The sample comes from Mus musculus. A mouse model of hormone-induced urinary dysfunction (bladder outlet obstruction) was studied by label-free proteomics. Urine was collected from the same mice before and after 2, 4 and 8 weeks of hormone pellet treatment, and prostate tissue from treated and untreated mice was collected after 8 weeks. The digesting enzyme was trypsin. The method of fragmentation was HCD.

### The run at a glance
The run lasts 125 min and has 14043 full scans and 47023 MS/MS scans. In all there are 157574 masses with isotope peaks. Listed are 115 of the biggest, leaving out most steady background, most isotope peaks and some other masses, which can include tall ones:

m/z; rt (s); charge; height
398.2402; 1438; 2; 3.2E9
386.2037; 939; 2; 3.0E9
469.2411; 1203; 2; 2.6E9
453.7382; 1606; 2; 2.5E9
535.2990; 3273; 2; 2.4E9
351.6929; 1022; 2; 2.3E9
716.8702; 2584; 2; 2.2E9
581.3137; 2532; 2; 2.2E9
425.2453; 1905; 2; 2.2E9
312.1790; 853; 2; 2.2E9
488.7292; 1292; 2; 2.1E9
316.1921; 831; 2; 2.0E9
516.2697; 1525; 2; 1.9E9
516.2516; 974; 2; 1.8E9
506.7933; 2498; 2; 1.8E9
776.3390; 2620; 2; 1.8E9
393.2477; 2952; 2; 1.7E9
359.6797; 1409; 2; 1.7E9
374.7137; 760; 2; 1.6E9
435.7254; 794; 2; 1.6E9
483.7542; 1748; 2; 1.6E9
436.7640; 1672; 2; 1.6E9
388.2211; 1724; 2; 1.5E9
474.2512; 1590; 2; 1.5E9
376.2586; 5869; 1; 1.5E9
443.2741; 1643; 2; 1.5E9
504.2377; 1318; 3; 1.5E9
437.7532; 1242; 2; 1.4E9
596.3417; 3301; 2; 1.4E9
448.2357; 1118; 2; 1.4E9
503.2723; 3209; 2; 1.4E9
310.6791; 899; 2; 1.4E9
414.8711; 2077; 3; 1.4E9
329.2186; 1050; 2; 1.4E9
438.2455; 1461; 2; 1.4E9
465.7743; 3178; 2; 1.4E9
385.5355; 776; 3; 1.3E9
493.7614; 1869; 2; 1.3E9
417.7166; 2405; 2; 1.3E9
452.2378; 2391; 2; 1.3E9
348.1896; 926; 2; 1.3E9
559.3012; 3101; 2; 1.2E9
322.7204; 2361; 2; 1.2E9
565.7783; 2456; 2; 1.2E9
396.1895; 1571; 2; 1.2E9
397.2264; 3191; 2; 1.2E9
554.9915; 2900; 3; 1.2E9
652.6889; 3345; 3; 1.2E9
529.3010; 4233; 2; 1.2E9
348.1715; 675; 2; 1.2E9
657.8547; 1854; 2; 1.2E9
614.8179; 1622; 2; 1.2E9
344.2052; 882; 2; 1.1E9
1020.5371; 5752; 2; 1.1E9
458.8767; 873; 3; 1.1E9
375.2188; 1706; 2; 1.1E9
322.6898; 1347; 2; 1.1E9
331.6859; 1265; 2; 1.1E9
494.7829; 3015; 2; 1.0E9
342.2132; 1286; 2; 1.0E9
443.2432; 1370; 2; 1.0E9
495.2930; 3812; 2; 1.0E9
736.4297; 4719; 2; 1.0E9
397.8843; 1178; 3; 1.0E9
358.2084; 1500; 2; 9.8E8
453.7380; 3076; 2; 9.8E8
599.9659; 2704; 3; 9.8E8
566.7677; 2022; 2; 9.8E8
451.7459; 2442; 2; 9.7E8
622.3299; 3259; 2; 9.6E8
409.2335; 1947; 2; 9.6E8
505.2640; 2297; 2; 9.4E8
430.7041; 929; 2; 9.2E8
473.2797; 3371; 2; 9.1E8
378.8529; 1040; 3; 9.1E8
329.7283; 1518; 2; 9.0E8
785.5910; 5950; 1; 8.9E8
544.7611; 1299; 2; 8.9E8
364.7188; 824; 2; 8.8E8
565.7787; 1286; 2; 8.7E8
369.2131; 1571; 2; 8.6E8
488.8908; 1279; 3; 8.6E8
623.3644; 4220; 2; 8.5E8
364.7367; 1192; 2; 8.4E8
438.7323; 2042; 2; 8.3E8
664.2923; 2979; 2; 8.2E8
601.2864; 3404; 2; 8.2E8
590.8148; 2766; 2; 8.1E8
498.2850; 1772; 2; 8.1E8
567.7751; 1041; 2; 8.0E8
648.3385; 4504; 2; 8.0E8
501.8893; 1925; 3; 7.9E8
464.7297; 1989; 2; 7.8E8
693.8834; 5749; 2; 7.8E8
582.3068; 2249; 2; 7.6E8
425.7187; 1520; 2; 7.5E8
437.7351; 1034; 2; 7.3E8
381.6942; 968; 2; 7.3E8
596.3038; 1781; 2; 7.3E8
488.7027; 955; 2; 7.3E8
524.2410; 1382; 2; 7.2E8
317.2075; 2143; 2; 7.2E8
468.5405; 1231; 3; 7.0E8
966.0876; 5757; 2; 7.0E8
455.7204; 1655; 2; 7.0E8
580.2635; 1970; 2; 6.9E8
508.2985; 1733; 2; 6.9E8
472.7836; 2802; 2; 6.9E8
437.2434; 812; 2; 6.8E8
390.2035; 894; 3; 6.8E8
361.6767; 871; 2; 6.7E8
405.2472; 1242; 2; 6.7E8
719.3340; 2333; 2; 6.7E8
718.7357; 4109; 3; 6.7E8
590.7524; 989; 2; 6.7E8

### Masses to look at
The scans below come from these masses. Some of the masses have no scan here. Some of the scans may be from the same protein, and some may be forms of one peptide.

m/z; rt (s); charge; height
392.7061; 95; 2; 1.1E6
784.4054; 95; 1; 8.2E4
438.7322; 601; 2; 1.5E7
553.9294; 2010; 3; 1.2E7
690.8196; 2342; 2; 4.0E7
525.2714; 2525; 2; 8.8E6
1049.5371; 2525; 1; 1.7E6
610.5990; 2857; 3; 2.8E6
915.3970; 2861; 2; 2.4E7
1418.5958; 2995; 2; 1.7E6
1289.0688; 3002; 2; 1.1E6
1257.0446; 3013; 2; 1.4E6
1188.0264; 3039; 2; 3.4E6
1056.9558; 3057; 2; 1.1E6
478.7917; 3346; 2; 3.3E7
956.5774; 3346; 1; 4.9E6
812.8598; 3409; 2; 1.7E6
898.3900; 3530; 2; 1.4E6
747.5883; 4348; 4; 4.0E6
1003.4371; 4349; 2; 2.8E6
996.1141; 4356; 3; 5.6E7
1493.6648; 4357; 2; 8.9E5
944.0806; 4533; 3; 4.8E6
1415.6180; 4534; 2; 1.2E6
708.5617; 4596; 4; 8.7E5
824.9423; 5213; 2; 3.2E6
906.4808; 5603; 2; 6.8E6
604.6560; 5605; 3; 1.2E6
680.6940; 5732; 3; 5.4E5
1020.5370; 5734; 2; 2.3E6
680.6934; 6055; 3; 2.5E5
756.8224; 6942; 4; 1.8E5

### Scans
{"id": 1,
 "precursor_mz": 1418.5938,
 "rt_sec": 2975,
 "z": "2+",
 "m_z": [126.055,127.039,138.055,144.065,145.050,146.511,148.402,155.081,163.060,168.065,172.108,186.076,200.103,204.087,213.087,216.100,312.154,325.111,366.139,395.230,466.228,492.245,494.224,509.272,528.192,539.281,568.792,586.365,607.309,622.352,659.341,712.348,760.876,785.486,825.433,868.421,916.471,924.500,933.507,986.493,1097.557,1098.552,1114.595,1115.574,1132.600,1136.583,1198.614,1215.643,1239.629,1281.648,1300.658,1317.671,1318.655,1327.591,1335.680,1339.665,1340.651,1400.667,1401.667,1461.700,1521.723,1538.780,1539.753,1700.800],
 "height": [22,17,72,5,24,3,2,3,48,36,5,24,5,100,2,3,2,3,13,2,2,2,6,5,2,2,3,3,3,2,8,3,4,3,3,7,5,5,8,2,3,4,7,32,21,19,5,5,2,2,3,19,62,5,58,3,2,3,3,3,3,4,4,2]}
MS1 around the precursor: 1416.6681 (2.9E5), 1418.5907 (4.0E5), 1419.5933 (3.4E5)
Annotated peaks:
HexNAc fragment 138.06
HexNAc fragment 144.07
HexNAc-2H2O 168.07
a2 172.11
HexNAc-H2O 186.08
b2 200.10
HexNAc 204.09
internal-PD 213.09
internal-PDV 312.15
HexHexNAc 366.14
y3 395.23
y4-NH3 492.25
b5-NH3 494.22
y4 509.27
Hex2HexNAc 528.19
internal-PDVLN 539.28
b6-NH3 607.31
y5 622.35
b8-NH3 868.42
y8-NH3 916.47
y8 933.51
b9 986.49
Y0 1132.60
Y1 1335.68
Y3 1700.80
First choice: QAPDVLN(HexNAc2Hex8)FTK picked at isotope +1
Confidence: 0.90
Alternatives: none

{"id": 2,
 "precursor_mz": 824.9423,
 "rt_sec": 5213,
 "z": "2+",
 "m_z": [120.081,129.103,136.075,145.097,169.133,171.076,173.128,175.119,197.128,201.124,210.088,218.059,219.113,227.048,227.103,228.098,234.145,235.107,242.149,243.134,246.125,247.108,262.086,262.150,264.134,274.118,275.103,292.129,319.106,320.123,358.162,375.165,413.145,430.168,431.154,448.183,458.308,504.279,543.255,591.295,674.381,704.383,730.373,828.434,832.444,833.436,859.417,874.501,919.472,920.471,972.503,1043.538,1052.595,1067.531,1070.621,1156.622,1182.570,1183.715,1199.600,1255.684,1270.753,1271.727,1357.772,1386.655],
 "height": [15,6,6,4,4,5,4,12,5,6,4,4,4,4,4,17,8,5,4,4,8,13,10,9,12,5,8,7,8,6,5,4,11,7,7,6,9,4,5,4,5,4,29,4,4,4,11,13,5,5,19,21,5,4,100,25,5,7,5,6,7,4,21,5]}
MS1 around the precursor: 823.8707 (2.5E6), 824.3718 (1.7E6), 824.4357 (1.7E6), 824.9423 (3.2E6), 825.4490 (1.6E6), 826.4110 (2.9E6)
Annotated peaks:
immonium Y 136.08
y1 175.12
a2 264.13
b2-H2O 274.12
b2-NH3 275.10
b2 292.13
b4-H2O 448.18
y4 458.31
y6 674.38
y8 874.50
y10 1070.62
y11 1183.72
y13 1357.77
First choice: QYSSLPVSLSEGLLR
Confidence: 0.90
Alternatives: none

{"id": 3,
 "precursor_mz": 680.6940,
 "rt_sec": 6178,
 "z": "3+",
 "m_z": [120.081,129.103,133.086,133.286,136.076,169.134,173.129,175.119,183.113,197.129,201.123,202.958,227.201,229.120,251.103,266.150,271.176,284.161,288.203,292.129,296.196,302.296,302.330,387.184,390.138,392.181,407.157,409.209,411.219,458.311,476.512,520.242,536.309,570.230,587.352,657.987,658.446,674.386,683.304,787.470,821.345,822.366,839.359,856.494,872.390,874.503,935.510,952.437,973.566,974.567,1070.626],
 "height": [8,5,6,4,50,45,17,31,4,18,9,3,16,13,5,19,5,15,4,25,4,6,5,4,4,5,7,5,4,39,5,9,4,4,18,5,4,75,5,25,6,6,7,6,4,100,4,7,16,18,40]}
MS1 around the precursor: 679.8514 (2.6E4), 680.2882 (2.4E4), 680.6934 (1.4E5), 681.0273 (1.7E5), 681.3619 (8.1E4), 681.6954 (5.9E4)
Compared with scan 2, this peptide measures about 391.19 Da heavier. The peaks in common include scan 2's y1, y4, y6, y8 and y10. Shifted by that mass: scan 2's b2 to 683.30 (b5 here).
Annotated peaks:
immonium Y 136.08
internal-PV-CO 169.13
y1 175.12
internal-PV 197.13
a2 201.12
b2 229.12
internal-YS 251.10
internal-PVS-H2O 266.15
y2-NH3 271.18
internal-PVS 284.16
y2 288.20
internal-YQ 292.13
b3 392.18
internal-DYQ 407.16
y4 458.31
b4 520.24
y5 587.35
y6 674.39
b5 683.30
y7 787.47
b7-H2O 839.36
y8-H2O 856.49
y8 874.50
b8-H2O 952.44
y9 973.57
y9 13C 974.57
y10 1070.63
First choice: IDYQYSSLPVSLSEGLLR
Confidence: 0.99
Alternatives: none

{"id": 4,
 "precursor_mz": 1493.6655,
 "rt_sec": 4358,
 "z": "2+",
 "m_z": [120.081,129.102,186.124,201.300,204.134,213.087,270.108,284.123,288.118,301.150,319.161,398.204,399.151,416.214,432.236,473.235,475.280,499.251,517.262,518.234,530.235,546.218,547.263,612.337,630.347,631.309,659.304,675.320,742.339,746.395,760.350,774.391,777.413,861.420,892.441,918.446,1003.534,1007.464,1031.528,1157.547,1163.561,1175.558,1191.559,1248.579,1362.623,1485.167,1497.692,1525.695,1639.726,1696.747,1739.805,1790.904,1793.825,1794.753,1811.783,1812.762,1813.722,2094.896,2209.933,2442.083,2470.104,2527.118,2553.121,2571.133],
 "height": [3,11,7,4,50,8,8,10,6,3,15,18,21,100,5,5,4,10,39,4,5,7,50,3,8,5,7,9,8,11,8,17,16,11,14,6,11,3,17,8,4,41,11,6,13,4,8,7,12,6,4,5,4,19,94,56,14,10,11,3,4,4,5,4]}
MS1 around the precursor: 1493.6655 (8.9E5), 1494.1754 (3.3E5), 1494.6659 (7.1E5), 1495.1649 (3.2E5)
Annotated peaks:
immonium F 120.08
y1-H2O 129.10
y2-H2O 186.12
y2 204.13
internal-DP 213.09
internal-GDP 270.11
internal-DPA 284.12
y3-H2O 301.15
y3 319.16
y4-H2O 398.20
internal-DPAD 399.15
y4 416.21
b3 432.24
y5-H2O 499.25
y5 517.26
b4-NH3 530.24
internal-PADDF 546.22
b4 547.26
y6-H2O 612.34
y6 630.35
internal-PADDFL 659.30
b5 675.32
a6 746.40
b6 774.39
y7 777.41
b7 861.42
y8 892.44
b8 918.45
a9 1003.53
y9 1007.46
b9 1031.53
y11-H2O 1157.55
a10 1163.56
y11 1175.56
b10 1191.56
b11 1248.58
b12 1362.62
p-NH3^2 1485.17
a13 1497.69
b13 1525.70
b14 1639.73
b15 1696.75
b16-NH3 1794.75
b16 1811.78
b19 2094.90
b20 2209.93
b23-H2O 2553.12
b23 2571.13
First choice: RFQDQVSGLC(cam)GNYNGDPADDFLTPDGK
Confidence: 0.99
Alternatives: none

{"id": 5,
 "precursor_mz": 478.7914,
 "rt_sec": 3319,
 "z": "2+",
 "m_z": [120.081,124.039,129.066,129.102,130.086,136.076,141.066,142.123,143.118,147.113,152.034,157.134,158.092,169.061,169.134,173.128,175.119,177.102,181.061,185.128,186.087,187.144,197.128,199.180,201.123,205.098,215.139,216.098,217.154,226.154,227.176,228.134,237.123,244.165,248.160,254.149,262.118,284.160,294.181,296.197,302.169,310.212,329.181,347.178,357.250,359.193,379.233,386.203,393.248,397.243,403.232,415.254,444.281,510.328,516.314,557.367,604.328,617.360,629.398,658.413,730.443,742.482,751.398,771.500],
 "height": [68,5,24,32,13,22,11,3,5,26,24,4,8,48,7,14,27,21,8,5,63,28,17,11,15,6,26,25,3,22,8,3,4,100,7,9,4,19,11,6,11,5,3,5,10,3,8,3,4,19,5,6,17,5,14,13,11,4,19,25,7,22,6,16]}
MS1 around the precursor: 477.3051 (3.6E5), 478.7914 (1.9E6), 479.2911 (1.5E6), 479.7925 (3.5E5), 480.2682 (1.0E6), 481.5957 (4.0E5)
Annotated peaks:
y1-H2O 129.10
y1-NH3 130.09
y1 147.11
a2 158.09
b2-NH3 169.06
b2 186.09
y2-H2O 226.15
y2 244.17
internal-TLS-H2O 284.16
internal-TLS 302.17
y3 357.25
internal-LTLS 415.25
y4 444.28
y5 557.37
y6 658.41
y7 771.50
First choice: GQLTLSLPK
Confidence: 0.99
Alternatives: none

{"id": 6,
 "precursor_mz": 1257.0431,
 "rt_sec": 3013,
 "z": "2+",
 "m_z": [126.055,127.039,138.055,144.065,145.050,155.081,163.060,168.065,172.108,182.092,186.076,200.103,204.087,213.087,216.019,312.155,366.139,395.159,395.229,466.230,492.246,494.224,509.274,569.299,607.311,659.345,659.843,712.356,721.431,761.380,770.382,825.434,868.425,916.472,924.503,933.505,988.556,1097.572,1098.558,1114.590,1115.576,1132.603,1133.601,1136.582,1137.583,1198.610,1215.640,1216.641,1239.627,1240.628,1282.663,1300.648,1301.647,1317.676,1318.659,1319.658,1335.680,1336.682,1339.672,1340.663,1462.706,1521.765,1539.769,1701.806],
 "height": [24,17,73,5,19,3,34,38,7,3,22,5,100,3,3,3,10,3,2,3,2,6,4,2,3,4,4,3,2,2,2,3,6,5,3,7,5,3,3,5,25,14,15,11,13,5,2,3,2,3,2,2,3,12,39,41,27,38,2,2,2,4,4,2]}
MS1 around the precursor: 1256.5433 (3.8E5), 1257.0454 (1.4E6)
Annotated peaks:
HexNAc fragment 138.06
HexNAc fragment 144.07
HexNAc-2H2O 168.07
a2 172.11
b2-H2O 182.09
HexNAc-H2O 186.08
b2 200.10
HexNAc 204.09
internal-PD 213.09
internal-PDV 312.16
HexHexNAc 366.14
b4-NH3 395.16
y3 395.23
y4-NH3 492.25
b5-NH3 494.22
y4 509.27
b6-NH3 607.31
y6 721.43
b8-NH3 868.43
y8-NH3 916.47
y8 933.51
Y0 1132.60
Y0 13C 1133.60
Y1 1335.68
Y1 13C 1336.68
First choice: QAPDVLN(HexNAc2Hex6)FTK picked at isotope +2
Confidence: 0.90
Alternatives: none

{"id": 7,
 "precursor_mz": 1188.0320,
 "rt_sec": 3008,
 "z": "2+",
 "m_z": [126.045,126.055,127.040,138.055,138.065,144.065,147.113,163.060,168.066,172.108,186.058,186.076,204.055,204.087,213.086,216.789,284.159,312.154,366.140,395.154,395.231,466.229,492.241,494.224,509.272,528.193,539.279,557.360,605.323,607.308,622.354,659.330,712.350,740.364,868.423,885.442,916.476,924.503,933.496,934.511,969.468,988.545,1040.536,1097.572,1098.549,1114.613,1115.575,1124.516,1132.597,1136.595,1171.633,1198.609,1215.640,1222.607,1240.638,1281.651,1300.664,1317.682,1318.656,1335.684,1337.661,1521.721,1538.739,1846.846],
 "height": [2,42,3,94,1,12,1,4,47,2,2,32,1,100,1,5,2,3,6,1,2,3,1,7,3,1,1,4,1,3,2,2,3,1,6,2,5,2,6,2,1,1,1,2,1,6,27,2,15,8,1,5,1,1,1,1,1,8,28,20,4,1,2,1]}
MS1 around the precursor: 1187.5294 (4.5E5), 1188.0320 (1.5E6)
Annotated peaks:
HexNAc fragment 138.06
HexNAc fragment 144.07
y1 147.11
HexNAc-2H2O 168.07
a2 172.11
HexNAc-H2O 186.08
HexNAc 204.09
internal-PD 213.09
internal-PDV 312.15
HexHexNAc 366.14
b4-NH3 395.15
y3 395.23
y4-NH3 492.24
b5-NH3 494.22
y4 509.27
Hex2HexNAc 528.19
internal-PDVLN 539.28
y5-NH3 605.32
b6-NH3 607.31
y5 622.35
b8-NH3 868.42
b8 885.44
y8-NH3 916.48
y8 933.50
b9-NH3 969.47
Y0 1132.60
Y1 1335.68
Y2 1538.74
First choice: QAPDVLNFTK plus an N-glycan near 1241 Da; its composition is open, taking the precursor as the M+1 isotope peak
Confidence: 0.90
Alternatives: none

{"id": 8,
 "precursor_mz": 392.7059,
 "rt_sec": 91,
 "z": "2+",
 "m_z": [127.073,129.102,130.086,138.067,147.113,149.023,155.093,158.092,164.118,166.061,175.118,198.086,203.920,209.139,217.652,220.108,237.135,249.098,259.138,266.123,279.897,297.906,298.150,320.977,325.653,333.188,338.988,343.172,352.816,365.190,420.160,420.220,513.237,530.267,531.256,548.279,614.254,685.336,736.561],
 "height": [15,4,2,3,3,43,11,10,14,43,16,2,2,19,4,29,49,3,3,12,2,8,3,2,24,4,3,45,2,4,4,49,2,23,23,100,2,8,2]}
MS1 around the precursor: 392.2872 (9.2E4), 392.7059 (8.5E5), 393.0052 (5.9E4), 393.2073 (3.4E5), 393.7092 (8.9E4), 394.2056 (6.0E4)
Annotated peaks:
y1-NH3 158.09
y1 175.12
a2 209.14
b2 237.14
y2-NH3 259.14
internal-HQ 266.12
y3 333.19
y6^2 343.17
b3 365.19
y4 420.22
y5-H2O 530.27
y5-NH3 531.26
y5 548.28
y6 685.34
First choice: VHQSGTR
Confidence: 0.99
Alternatives: none

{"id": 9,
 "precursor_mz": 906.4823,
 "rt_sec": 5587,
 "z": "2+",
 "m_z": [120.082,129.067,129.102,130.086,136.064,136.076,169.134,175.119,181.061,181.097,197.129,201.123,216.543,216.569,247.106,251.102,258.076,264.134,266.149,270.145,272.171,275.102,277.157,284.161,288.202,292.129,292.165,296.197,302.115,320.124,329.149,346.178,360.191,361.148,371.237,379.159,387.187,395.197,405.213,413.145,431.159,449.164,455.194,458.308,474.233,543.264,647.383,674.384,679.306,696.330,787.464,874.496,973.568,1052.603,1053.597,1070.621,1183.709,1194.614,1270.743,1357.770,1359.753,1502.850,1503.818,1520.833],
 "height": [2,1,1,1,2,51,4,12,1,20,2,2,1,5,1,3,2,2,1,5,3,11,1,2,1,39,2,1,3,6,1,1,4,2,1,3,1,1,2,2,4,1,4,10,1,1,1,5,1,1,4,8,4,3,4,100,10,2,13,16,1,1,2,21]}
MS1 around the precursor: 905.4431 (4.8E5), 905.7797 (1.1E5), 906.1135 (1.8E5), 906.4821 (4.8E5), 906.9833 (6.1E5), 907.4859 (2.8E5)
Against scan 2, the neutral mass is about 163.08 Da heavier. Recurring here: scan 2's y1, y4, y6, y8, y10, y11 and y13.
Annotated peaks:
immonium Y 136.08
internal-PV-CO 169.13
y1 175.12
internal-PV 197.13
internal-SL 201.12
internal-YS 251.10
a2 264.13
internal-PVS-H2O 266.15
b2-NH3 275.10
internal-PVS 284.16
y2 288.20
b2 292.13
internal-QYS-H2O 361.15
internal-QYS 379.16
internal-LSEG 387.19
b3 455.19
y4 458.31
y6 674.38
y7 787.46
y8 874.50
y9 973.57
y10-H2O 1052.60
y10-NH3 1053.60
y10 1070.62
y11 1183.71
y12 1270.74
y13 1357.77
y14-NH3 1503.82
y14 1520.83
First choice: YQYSSLPVSLSEGLLR
Confidence: 0.99
Alternatives: none

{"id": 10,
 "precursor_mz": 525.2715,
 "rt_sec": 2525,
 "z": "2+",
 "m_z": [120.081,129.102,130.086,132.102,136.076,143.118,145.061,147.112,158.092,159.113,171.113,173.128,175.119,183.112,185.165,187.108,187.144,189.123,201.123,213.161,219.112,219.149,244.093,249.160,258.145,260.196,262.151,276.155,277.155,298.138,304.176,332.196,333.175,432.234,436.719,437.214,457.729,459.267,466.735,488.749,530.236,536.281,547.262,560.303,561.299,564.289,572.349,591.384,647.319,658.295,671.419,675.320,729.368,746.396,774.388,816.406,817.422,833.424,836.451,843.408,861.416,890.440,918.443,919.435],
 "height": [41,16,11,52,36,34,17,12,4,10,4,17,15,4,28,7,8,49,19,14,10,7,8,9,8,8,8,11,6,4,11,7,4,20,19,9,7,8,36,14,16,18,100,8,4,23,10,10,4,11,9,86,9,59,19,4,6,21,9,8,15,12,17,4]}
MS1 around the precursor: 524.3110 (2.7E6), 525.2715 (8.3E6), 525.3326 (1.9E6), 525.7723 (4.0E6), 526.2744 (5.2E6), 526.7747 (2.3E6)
Compared with scan 4, this peptide measures about 1936.79 Da lighter. The peaks in common include that scan's b3, b4, b5, b6, b7 and b8.
Annotated peaks:
immonium F 120.08
y1 132.10
internal-SG 145.06
internal-VS-CO 159.11
y2-H2O 171.11
internal-VS 187.11
y2 189.12
internal-QD 244.09
y3-H2O 258.15
y3 276.16
b2 304.18
b3 432.23
b4-NH3 530.24
b4 547.26
b5-NH3 658.30
b5 675.32
a6 746.40
b6 774.39
a7 833.42
b7-H2O 843.41
b7 861.42
b8 918.44
First choice: RFQDQVSGL
Confidence: 0.99
Alternatives: none

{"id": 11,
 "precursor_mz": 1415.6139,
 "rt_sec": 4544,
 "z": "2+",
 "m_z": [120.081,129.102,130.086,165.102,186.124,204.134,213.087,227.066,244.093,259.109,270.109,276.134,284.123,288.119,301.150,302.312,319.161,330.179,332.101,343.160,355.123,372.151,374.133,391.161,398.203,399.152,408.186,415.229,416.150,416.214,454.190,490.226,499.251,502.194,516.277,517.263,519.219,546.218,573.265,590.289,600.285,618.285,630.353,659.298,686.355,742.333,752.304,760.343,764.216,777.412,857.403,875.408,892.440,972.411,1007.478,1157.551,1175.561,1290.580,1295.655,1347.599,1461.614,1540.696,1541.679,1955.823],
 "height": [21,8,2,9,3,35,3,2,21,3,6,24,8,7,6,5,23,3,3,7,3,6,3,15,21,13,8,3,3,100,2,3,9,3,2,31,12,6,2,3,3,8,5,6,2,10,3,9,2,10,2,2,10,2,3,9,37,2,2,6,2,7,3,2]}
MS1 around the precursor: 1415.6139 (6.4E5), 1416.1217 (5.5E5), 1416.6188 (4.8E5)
Relative to scan 4, the neutral mass is about 156.10 Da lighter. The peaks in common include scan 4's y3, y4, y5, y6, y7, y8, y9 and y11. Shifted by that mass: that scan's b3 to 276.13 (b2 here), b4 to 391.16 (b3 here), b5 to 519.22 (b4 here), b6 to 618.29 (b5 here).
Annotated peaks:
immonium F 120.08
y1-H2O 129.10
y1-NH3 130.09
y2-H2O 186.12
y2 204.13
internal-DP 213.09
internal-QD 244.09
b2-NH3 259.11
internal-GDP 270.11
b2 276.13
internal-DPA 284.12
y3-H2O 301.15
y3 319.16
internal-C(cam)GN 332.10
internal-DQV 343.16
internal-QDQ 372.15
b3-NH3 374.13
b3 391.16
y4-H2O 398.20
internal-DPAD 399.15
y4 416.21
y5-H2O 499.25
b4-NH3 502.19
y5 517.26
b4 519.22
internal-PADDF 546.22
a5 590.29
b5-H2O 600.29
b5 618.29
y6 630.35
y7 777.41
b8-H2O 857.40
y8-NH3 875.41
y8 892.44
y9 1007.48
y11-H2O 1157.55
y11 1175.56
y12 1290.58
y13 1347.60
y18 1955.82
First choice: FQDQVSGLC(cam)GNYNGDPADDFLTPDGK
Confidence: 0.99
Alternatives: none

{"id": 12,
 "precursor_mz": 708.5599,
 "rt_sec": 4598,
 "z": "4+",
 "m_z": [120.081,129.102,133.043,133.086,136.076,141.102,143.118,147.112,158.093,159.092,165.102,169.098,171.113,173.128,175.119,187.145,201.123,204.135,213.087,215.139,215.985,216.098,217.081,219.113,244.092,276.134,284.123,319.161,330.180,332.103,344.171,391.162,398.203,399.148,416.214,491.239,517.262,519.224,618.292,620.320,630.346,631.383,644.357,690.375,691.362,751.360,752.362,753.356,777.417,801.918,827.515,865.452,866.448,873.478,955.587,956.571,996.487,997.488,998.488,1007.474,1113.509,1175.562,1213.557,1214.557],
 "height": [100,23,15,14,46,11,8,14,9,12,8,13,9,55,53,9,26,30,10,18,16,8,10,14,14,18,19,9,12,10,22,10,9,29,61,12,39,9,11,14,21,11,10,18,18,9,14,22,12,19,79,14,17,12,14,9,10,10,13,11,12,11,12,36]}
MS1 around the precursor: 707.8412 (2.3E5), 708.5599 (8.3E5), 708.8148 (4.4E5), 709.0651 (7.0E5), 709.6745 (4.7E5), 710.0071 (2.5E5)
Against scan 11, the neutral mass is about 1.00 Da heavier. Recurring here: scan 11's y2, y3, y4, y5, y6, y7, y9 and y11.
Annotated peaks:
immonium F 120.08
y1-H2O 129.10
immonium C(cam) 133.04
immonium Y 136.08
y1 147.11
y2 204.14
b2 276.13
internal-DPA 284.12
y3 319.16
internal-C(cam)GN 332.10
b3 391.16
y4-H2O 398.20
internal-DPAD 399.15
y4 416.21
y5 517.26
b4 519.22
b5 618.29
y6 630.35
y7 777.42
y9 1007.47
y11 1175.56
First choice: FQDQVSGLC(cam)GNYN(deam)GDPADDFLTPDGK
Confidence: 0.55
Alternatives: FQDQVSGLC(cam)GNYNGDPADDFLTPDGK picked at isotope +1 (prob. 0.25); FQDQVSGLC(cam)GN(deam)YNGDPADDFLTPDGK (prob. 0.10)

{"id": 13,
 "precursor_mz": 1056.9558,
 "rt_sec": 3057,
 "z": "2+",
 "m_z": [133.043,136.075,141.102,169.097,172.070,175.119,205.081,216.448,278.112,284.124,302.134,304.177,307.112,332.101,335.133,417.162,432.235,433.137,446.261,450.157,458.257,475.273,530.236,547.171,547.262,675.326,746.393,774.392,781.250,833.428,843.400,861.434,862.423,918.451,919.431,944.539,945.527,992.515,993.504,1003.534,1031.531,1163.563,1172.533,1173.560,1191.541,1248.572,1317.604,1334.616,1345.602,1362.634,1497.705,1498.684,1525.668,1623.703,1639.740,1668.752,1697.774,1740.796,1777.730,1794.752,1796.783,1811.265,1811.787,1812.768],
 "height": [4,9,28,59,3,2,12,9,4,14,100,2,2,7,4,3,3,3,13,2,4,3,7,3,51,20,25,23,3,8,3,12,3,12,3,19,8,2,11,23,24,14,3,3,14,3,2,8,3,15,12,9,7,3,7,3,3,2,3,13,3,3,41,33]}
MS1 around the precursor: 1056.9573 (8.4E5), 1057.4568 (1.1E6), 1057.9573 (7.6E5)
Compared with scan 4, the neutral mass is about 873.42 Da lighter. The peaks in common include scan 4's b8, b9, b10, b11, b12, b13, b14 and b16. Moved by the same mass: scan 4's y11 to 302.13 (y3 here).
Annotated peaks:
immonium C(cam) 133.04
immonium Y 136.08
internal-PA-CO 141.10
internal-PA 169.10
internal-GN 172.07
y2 205.08
internal-NY 278.11
y3-H2O 284.12
y3 302.13
b2 304.18
internal-C(cam)GN 332.10
internal-GNY 335.13
y4 417.16
b3 432.24
b4-NH3 530.24
b4 547.26
b5 675.33
a6 746.39
b6 774.39
a7 833.43
b7-H2O 843.40
b7 861.43
b8 918.45
a9 1003.53
b9 1031.53
a10 1163.56
b10-H2O 1173.56
b10 1191.54
b11 1248.57
b12-NH3 1345.60
b12 1362.63
b13 1525.67
b14 1639.74
b16-NH3 1794.75
b16 1811.79
First choice: RFQDQVSGLC(cam)GNYNGDPAD
Confidence: 0.99
Alternatives: none

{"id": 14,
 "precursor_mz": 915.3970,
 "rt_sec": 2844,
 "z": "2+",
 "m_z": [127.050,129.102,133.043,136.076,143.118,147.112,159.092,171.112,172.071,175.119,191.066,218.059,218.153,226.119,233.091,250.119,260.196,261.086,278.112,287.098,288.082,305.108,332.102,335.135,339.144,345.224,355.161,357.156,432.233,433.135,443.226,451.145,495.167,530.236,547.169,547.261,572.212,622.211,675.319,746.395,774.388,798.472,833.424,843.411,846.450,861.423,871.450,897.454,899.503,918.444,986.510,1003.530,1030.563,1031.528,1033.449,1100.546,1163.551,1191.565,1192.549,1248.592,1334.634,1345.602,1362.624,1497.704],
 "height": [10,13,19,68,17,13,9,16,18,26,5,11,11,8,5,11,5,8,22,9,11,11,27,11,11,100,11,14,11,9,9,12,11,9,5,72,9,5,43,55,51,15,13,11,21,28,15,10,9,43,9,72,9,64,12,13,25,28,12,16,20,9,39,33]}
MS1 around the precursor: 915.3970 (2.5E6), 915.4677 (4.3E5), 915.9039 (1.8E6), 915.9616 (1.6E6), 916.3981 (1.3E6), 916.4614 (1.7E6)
Against scan 13, the neutral mass is about 283.12 Da lighter. Shared peaks include that scan's b5, b6, b7, b8, b9, b10, b11 and b12.
Annotated peaks:
immonium C(cam) 133.04
immonium Y 136.08
internal-GL-CO 143.12
internal-GL 171.11
internal-GN 172.07
y2 191.07
internal-C(cam)G 218.06
internal-NY-CO 250.12
internal-NY 278.11
y3-H2O 287.10
y3-NH3 288.08
y3 305.11
internal-C(cam)GN 332.10
internal-GNY 335.14
b3 432.23
y4-NH3 451.15
internal-C(cam)GNY 495.17
b4-NH3 530.24
b4 547.26
y6-NH3 622.21
b5 675.32
a6 746.40
b6 774.39
a7 833.42
b7-H2O 843.41
b7 861.42
b8 918.44
a9 1003.53
b9 1031.53
b10 1191.57
b11 1248.59
a12 1334.63
b12-NH3 1345.60
b12 1362.62
First choice: RFQDQVSGLC(cam)GNYNGD
Confidence: 0.99
Alternatives: none

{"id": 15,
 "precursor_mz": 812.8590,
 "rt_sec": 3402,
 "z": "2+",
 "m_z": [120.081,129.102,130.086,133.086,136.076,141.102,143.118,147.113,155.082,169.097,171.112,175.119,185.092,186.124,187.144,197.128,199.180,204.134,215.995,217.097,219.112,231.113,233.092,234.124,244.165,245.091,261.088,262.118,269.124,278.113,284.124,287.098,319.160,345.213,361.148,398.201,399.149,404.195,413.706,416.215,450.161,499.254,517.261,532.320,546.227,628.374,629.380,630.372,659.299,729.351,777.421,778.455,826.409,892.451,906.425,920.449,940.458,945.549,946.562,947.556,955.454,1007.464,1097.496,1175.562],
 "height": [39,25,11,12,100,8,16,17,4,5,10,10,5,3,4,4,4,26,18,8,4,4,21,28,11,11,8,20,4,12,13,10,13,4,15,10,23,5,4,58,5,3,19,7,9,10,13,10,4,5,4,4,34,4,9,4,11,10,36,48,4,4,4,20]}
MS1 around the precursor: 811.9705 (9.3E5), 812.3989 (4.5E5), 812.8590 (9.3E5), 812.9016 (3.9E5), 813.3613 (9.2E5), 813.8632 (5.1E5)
Against scan 11, this peptide measures about 1205.51 Da lighter. Recurring here: that scan's y2, y3, y4, y5, y7, y8, y9 and y11.
Annotated peaks:
immonium F 120.08
y1-H2O 129.10
y1-NH3 130.09
immonium Y 136.08
y1 147.11
y2-H2O 186.12
y2 204.13
b2-NH3 261.09
b2 278.11
internal-DPA 284.12
internal-NGD 287.10
y3 319.16
y4-H2O 398.20
internal-DPAD 399.15
y4 416.22
b4 450.16
y5-H2O 499.25
y5 517.26
internal-PADDFL 659.30
y7 777.42
y8 892.45
y9 1007.46
y11 1175.56
First choice: YNGDPADDFLTPDGK
Confidence: 0.99
Alternatives: none

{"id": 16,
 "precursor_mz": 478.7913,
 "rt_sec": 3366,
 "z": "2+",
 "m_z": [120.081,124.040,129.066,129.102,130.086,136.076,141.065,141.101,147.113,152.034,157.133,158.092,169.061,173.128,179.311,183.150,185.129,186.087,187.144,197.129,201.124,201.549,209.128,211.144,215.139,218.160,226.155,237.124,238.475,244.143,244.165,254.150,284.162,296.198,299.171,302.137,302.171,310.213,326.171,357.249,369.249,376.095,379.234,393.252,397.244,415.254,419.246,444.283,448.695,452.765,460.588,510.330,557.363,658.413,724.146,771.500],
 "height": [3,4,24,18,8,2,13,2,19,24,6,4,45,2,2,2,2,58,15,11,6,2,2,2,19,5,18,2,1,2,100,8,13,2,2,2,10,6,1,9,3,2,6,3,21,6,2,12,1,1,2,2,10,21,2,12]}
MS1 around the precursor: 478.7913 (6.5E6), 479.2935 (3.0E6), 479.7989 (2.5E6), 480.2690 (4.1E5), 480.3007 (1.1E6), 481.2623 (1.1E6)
Same precursor as scan 5. Recurring here: that scan's b2, y1, y2, y3, y4, y5, y6 and y7.
Annotated peaks:
y1-H2O 129.10
y1-NH3 130.09
y1 147.11
a2 158.09
b2-NH3 169.06
internal-LS-CO 173.13
internal-LP-CO 183.15
b2 186.09
internal-LT-CO 187.14
internal-LT-H2O 197.13
internal-LS 201.12
internal-LP 211.14
internal-LT 215.14
y2-H2O 226.16
y2 244.17
internal-TLS-H2O 284.16
b3 299.17
internal-TLS 302.17
y3 357.25
internal-LTLS 415.25
y4 444.28
y5 557.36
y6 658.41
y7 771.50
First choice: GQLTLSLPK
Confidence: 0.99
Alternatives: none

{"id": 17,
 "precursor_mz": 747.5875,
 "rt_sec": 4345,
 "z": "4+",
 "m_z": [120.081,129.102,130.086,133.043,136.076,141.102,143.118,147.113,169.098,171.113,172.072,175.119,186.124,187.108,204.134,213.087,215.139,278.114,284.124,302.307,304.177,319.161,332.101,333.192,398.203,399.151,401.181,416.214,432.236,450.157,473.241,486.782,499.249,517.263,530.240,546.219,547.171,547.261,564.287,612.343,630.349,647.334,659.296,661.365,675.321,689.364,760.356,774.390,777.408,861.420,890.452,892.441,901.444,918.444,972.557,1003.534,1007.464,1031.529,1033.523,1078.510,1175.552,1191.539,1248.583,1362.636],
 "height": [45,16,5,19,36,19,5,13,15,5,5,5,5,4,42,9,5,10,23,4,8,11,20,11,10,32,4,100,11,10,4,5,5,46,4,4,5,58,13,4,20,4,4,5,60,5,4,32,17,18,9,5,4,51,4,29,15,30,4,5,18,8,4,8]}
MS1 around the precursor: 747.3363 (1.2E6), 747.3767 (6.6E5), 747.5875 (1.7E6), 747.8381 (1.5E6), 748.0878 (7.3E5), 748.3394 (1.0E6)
Annotated peaks:
immonium F 120.08
y1-H2O 129.10
y1-NH3 130.09
immonium C(cam) 133.04
immonium Y 136.08
internal-PA-CO 141.10
internal-GL-CO 143.12
y1 147.11
internal-PA 169.10
internal-GL 171.11
internal-GN 172.07
y2-H2O 186.12
y2-NH3 187.11
y2 204.13
internal-DP 213.09
internal-LT 215.14
internal-NY 278.11
internal-DPA 284.12
b2 304.18
y3 319.16
internal-C(cam)GN 332.10
y4-H2O 398.20
internal-DPAD 399.15
y4 416.21
b3 432.24
y5-H2O 499.25
y5 517.26
b4-NH3 530.24
internal-PADDF 546.22
b4 547.26
y6-H2O 612.34
y6 630.35
b5 675.32
b6 774.39
y7 777.41
b7 861.42
a8 890.45
y8 892.44
b8 918.44
a9 1003.53
y9 1007.46
b9 1031.53
y10 1078.51
y11 1175.55
b11 1248.58
b12 1362.64
First choice: RFQDQVSGLC(cam)GNYNGDPADDFLTPDGK picked at isotope +1
Confidence: 0.85
Alternatives: RFQDQVSGLC(cam)GNYN(deam)GDPADDFLTPDGK (prob. 0.10)

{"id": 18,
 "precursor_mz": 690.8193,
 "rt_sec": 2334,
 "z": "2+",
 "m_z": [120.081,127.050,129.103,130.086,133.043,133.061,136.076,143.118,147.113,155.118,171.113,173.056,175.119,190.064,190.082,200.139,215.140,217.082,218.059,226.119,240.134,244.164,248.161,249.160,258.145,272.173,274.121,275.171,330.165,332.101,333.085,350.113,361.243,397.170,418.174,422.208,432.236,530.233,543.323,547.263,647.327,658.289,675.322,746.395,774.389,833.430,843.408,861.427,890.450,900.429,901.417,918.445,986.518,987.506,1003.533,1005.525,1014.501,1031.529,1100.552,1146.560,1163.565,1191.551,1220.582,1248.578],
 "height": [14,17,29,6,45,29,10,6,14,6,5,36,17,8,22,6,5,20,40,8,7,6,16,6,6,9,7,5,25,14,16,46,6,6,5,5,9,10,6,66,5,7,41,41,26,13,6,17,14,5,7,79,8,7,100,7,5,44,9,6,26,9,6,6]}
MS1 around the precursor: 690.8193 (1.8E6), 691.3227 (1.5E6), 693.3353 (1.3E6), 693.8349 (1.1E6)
Compared with scan 10, this peptide measures about 331.10 Da heavier. Shared peaks include scan 10's b3, b4, b5, b6, b7 and b8.
Annotated peaks:
immonium F 120.08
immonium C(cam) 133.04
y1 133.06
internal-GL-CO 143.12
internal-GL 171.11
y2-NH3 173.06
internal-C(cam)G-CO 190.06
y2 190.08
internal-C(cam)G 218.06
internal-SGL-H2O 240.13
internal-SGL 258.15
internal-LC(cam) 274.12
y3-H2O 332.10
y3-NH3 333.09
y3 350.11
internal-SGLC(cam) 418.17
b7-H2O^2 422.21
b3 432.24
b4-NH3 530.23
b4 547.26
a5 647.33
b5-NH3 658.29
b5 675.32
a6 746.40
b6 774.39
a7 833.43
b7-H2O 843.41
b7 861.43
a8 890.45
b8-H2O 900.43
b8-NH3 901.42
b8 918.45
a9 1003.53
b9-NH3 1014.50
b9 1031.53
a10 1163.57
b10 1191.55
a11 1220.58
b11 1248.58
First choice: RFQDQVSGLC(cam)GN
Confidence: 0.99
Alternatives: none

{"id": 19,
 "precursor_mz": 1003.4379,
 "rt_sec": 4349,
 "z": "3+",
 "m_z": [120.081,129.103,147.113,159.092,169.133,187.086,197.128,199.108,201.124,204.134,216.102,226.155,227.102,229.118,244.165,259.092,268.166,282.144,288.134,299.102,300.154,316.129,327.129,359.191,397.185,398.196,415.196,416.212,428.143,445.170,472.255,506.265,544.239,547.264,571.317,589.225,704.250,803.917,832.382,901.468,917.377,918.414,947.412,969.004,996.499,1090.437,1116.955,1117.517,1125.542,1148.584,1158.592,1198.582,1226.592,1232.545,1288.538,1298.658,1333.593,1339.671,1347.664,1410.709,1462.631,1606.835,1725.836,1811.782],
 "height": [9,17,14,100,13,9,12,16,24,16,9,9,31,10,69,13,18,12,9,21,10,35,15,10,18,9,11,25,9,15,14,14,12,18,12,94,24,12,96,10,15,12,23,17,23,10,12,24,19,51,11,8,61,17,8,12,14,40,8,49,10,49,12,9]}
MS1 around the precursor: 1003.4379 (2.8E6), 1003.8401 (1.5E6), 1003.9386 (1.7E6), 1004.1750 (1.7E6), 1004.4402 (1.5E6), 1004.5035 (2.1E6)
Annotated peaks:
immonium F 120.08
y1-H2O 129.10
y1 147.11
y2 204.13
y4 416.21
b4 547.26
b23-NH3^2 1288.54
b16 1811.78
First choice: RFQDQVSGLC(cam)GNYNGDPADDFLTPDGK with a sodium ion in place of a proton (+21.982 Da); the site is not settled
Confidence: 0.40
Alternatives: WEMPFDPDDTC(cam)KSEFYLDENRSVK (prob. 0.10)

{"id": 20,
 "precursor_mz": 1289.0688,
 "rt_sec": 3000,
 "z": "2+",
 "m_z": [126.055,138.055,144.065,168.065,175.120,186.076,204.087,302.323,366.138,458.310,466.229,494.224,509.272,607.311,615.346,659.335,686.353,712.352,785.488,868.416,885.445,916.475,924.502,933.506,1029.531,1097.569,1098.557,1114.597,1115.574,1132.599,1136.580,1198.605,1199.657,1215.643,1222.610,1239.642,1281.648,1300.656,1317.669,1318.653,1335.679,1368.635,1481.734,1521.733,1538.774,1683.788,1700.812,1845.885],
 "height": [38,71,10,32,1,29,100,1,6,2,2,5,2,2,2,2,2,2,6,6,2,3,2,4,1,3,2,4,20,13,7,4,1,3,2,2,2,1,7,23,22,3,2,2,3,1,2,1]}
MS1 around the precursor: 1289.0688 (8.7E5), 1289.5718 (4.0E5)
Annotated peaks:
HexNAc fragment 138.06
HexNAc fragment 144.07
HexNAc-2H2O 168.07
HexNAc-H2O 186.08
HexNAc 204.09
HexHexNAc 366.14
b5-NH3 494.22
y4 509.27
b6-NH3 607.31
internal-PDVLNF 686.35
b8-NH3 868.42
b8 885.45
y8-NH3 916.48
y8 933.51
Y0 1132.60
Y1 1335.68
Y1+Fuc 1481.73
Y2 1538.77
Y3 1700.81
First choice: QAPDVLN(HexNAc4Hex3Fuc1)FTK
Confidence: 0.90
Alternatives: none

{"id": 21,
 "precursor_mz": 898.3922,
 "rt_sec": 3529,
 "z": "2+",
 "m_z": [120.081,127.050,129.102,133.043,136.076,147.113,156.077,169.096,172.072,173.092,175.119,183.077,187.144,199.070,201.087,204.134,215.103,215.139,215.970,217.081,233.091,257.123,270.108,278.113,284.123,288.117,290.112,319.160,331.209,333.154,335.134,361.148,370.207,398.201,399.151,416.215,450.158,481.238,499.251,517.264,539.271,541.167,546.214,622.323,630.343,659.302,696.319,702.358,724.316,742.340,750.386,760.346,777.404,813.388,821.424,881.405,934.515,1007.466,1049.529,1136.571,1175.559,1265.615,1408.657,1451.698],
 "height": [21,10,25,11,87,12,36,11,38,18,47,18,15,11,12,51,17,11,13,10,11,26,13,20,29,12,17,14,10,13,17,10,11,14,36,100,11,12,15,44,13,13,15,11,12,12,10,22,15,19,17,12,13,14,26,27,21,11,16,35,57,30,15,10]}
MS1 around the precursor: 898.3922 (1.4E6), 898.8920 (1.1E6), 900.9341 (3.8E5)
Against scan 15, the neutral mass is about 171.07 Da heavier. Shared peaks include scan 15's y1, y2, y3, y4, y5, y7, y9 and y11.
Annotated peaks:
immonium F 120.08
y1-H2O 129.10
immonium Y 136.08
y1 147.11
b2 172.07
y2 204.13
internal-GDP 270.11
internal-DPA 284.12
y3 319.16
b3 335.13
y4-H2O 398.20
internal-DPAD 399.15
y4 416.22
internal-YNGD 450.16
y5-H2O 499.25
y5 517.26
y6 630.34
internal-PADDFL 659.30
y7 777.40
y9 1007.47
y11 1175.56
First choice: GNYNGDPADDFLTPDGK
Confidence: 0.99
Alternatives: none

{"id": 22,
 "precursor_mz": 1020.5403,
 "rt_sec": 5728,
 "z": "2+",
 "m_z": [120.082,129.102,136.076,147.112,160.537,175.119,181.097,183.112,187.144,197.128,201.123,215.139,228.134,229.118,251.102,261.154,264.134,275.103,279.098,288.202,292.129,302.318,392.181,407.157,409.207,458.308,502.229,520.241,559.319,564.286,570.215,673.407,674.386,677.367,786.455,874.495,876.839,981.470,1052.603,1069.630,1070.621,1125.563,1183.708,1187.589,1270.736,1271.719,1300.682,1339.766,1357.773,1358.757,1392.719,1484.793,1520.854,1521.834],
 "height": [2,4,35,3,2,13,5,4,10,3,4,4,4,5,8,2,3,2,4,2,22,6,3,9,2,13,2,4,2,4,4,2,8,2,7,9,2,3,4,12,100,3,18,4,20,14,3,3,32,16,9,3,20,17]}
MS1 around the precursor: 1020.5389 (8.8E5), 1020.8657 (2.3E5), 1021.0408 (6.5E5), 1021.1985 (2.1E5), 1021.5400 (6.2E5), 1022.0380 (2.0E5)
Same neutral mass as scan 3, in a different charge state, but 7 min earlier. Shared peaks include scan 3's b3, b4, y1, y2, y4, y6, y8 and y10.
Annotated peaks:
immonium Y 136.08
y1 175.12
internal-PV 197.13
a2 201.12
b2 229.12
internal-YS 251.10
internal-YQ-CO 264.13
internal-DY 279.10
y2 288.20
internal-YQ 292.13
b3 392.18
internal-DYQ 407.16
y4 458.31
b4-H2O 502.23
b4 520.24
y6 674.39
y8 874.50
y10-H2O 1052.60
y10 1070.62
y11 1183.71
y12 1270.74
y13-H2O 1339.77
y13 1357.77
y14 1520.85
First choice: IDYQYSSLPVSLSEGLLR
Confidence: 0.99
Alternatives: none

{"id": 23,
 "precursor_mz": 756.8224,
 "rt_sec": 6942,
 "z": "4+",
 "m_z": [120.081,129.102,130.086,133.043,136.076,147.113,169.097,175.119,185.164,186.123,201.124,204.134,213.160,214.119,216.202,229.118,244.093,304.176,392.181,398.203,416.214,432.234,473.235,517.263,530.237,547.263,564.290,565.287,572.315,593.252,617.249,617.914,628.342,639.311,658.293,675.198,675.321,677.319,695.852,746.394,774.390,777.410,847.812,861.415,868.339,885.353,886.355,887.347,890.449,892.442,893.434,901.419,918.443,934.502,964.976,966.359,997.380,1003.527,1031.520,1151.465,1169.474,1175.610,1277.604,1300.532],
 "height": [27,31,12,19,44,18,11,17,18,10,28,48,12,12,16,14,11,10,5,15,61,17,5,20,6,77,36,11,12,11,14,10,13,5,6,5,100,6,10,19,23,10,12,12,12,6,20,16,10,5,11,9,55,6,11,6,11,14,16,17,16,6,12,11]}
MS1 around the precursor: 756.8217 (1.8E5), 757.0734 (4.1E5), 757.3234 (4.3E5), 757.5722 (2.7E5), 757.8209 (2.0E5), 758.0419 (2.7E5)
Relative to scan 4, the neutral mass is about 37.94 Da heavier. The peaks in common include scan 4's b7, b8, b9, y2, y4, y5, y7 and y8.
Annotated peaks:
immonium F 120.08
y1-H2O 129.10
y1-NH3 130.09
immonium C(cam) 133.04
immonium Y 136.08
y1 147.11
internal-PA 169.10
y2-H2O 186.12
y2 204.13
internal-QD 244.09
b2 304.18
y4-H2O 398.20
y4 416.21
b3 432.23
y5 517.26
b4-NH3 530.24
b4 547.26
b5-NH3 658.29
b5 675.32
a6 746.39
b6 774.39
y7 777.41
b7 861.42
a8 890.45
y8 892.44
b8-NH3 901.42
b8 918.44
y18^2 997.38
a9 1003.53
b9 1031.52
First choice: RFQDQVSGLC(cam)GNYNGDPADDFLTPDGK + a calcium ion in place of two protons (+37.947 Da) (site open)
Confidence: 0.90
Alternatives: none

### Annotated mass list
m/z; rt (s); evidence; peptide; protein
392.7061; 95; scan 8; VHQSGTR; Fcgbpl1
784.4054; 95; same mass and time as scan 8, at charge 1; VHQSGTR; Fcgbpl1
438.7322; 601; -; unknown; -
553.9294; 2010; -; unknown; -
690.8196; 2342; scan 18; RFQDQVSGLC(cam)GN; Fcgbpl1
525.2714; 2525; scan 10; RFQDQVSGL; Fcgbpl1
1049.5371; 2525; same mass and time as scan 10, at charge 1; RFQDQVSGL; Fcgbpl1
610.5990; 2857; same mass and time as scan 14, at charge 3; RFQDQVSGLC(cam)GNYNGD; Fcgbpl1
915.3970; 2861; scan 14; RFQDQVSGLC(cam)GNYNGD; Fcgbpl1
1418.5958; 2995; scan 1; QAPDVLN(HexNAc2Hex8)FTK picked at isotope +1; Fcgbpl1
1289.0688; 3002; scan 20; QAPDVLN(HexNAc4Hex3Fuc1)FTK; Fcgbpl1
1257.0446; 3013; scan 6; QAPDVLN(HexNAc2Hex6)FTK picked at isotope +2; Fcgbpl1
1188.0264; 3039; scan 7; QAPDVLNFTK carrying about 1241 Da of N-glycan of unsettled composition, taking the precursor as the M+1 isotope peak; Fcgbpl1
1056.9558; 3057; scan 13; RFQDQVSGLC(cam)GNYNGDPAD; Fcgbpl1
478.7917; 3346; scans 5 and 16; GQLTLSLPK; Fcgbpl1
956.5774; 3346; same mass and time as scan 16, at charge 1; GQLTLSLPK; Fcgbpl1
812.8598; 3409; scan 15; YNGDPADDFLTPDGK; Fcgbpl1
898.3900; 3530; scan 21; GNYNGDPADDFLTPDGK; Fcgbpl1
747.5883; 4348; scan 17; RFQDQVSGLC(cam)GNYNGDPADDFLTPDGK picked at isotope +1; Fcgbpl1
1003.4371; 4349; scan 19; RFQDQVSGLC(cam)GNYNGDPADDFLTPDGK with a sodium ion in place of a proton (+21.982 Da) (unlocalised) (only a guess); Fcgbpl1, if the peptide is right
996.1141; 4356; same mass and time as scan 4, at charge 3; RFQDQVSGLC(cam)GNYNGDPADDFLTPDGK; Fcgbpl1
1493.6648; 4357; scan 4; RFQDQVSGLC(cam)GNYNGDPADDFLTPDGK; Fcgbpl1
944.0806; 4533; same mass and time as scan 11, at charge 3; FQDQVSGLC(cam)GNYNGDPADDFLTPDGK; Fcgbpl1
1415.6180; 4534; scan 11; FQDQVSGLC(cam)GNYNGDPADDFLTPDGK; Fcgbpl1
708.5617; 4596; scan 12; FQDQVSGLC(cam)GNYN(deam)GDPADDFLTPDGK (uncertain); Fcgbpl1
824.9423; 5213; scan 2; QYSSLPVSLSEGLLR; Fcgbpl1
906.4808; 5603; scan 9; YQYSSLPVSLSEGLLR; Fcgbpl1
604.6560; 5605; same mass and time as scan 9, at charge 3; YQYSSLPVSLSEGLLR; Fcgbpl1
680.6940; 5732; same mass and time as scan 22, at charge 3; IDYQYSSLPVSLSEGLLR; Fcgbpl1
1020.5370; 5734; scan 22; IDYQYSSLPVSLSEGLLR; Fcgbpl1
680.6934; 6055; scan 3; IDYQYSSLPVSLSEGLLR; Fcgbpl1
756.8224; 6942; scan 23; RFQDQVSGLC(cam)GNYNGDPADDFLTPDGK plus a calcium ion in place of two protons (+37.947 Da), site not determined; Fcgbpl1

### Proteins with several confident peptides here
- Scans 1, 2, 3, 4, 5, 6, 7, 8, 9, 10, 11, 12, 13, 14, 15, 16, 17, 18, 20, 21, 22 and 23: 14 peptides of Mucin-2 (Fcgbpl1, E9PVG8). These scans cover residues 136-160 and 177-222 of its 2581 residues. Scan 19 may belong here too.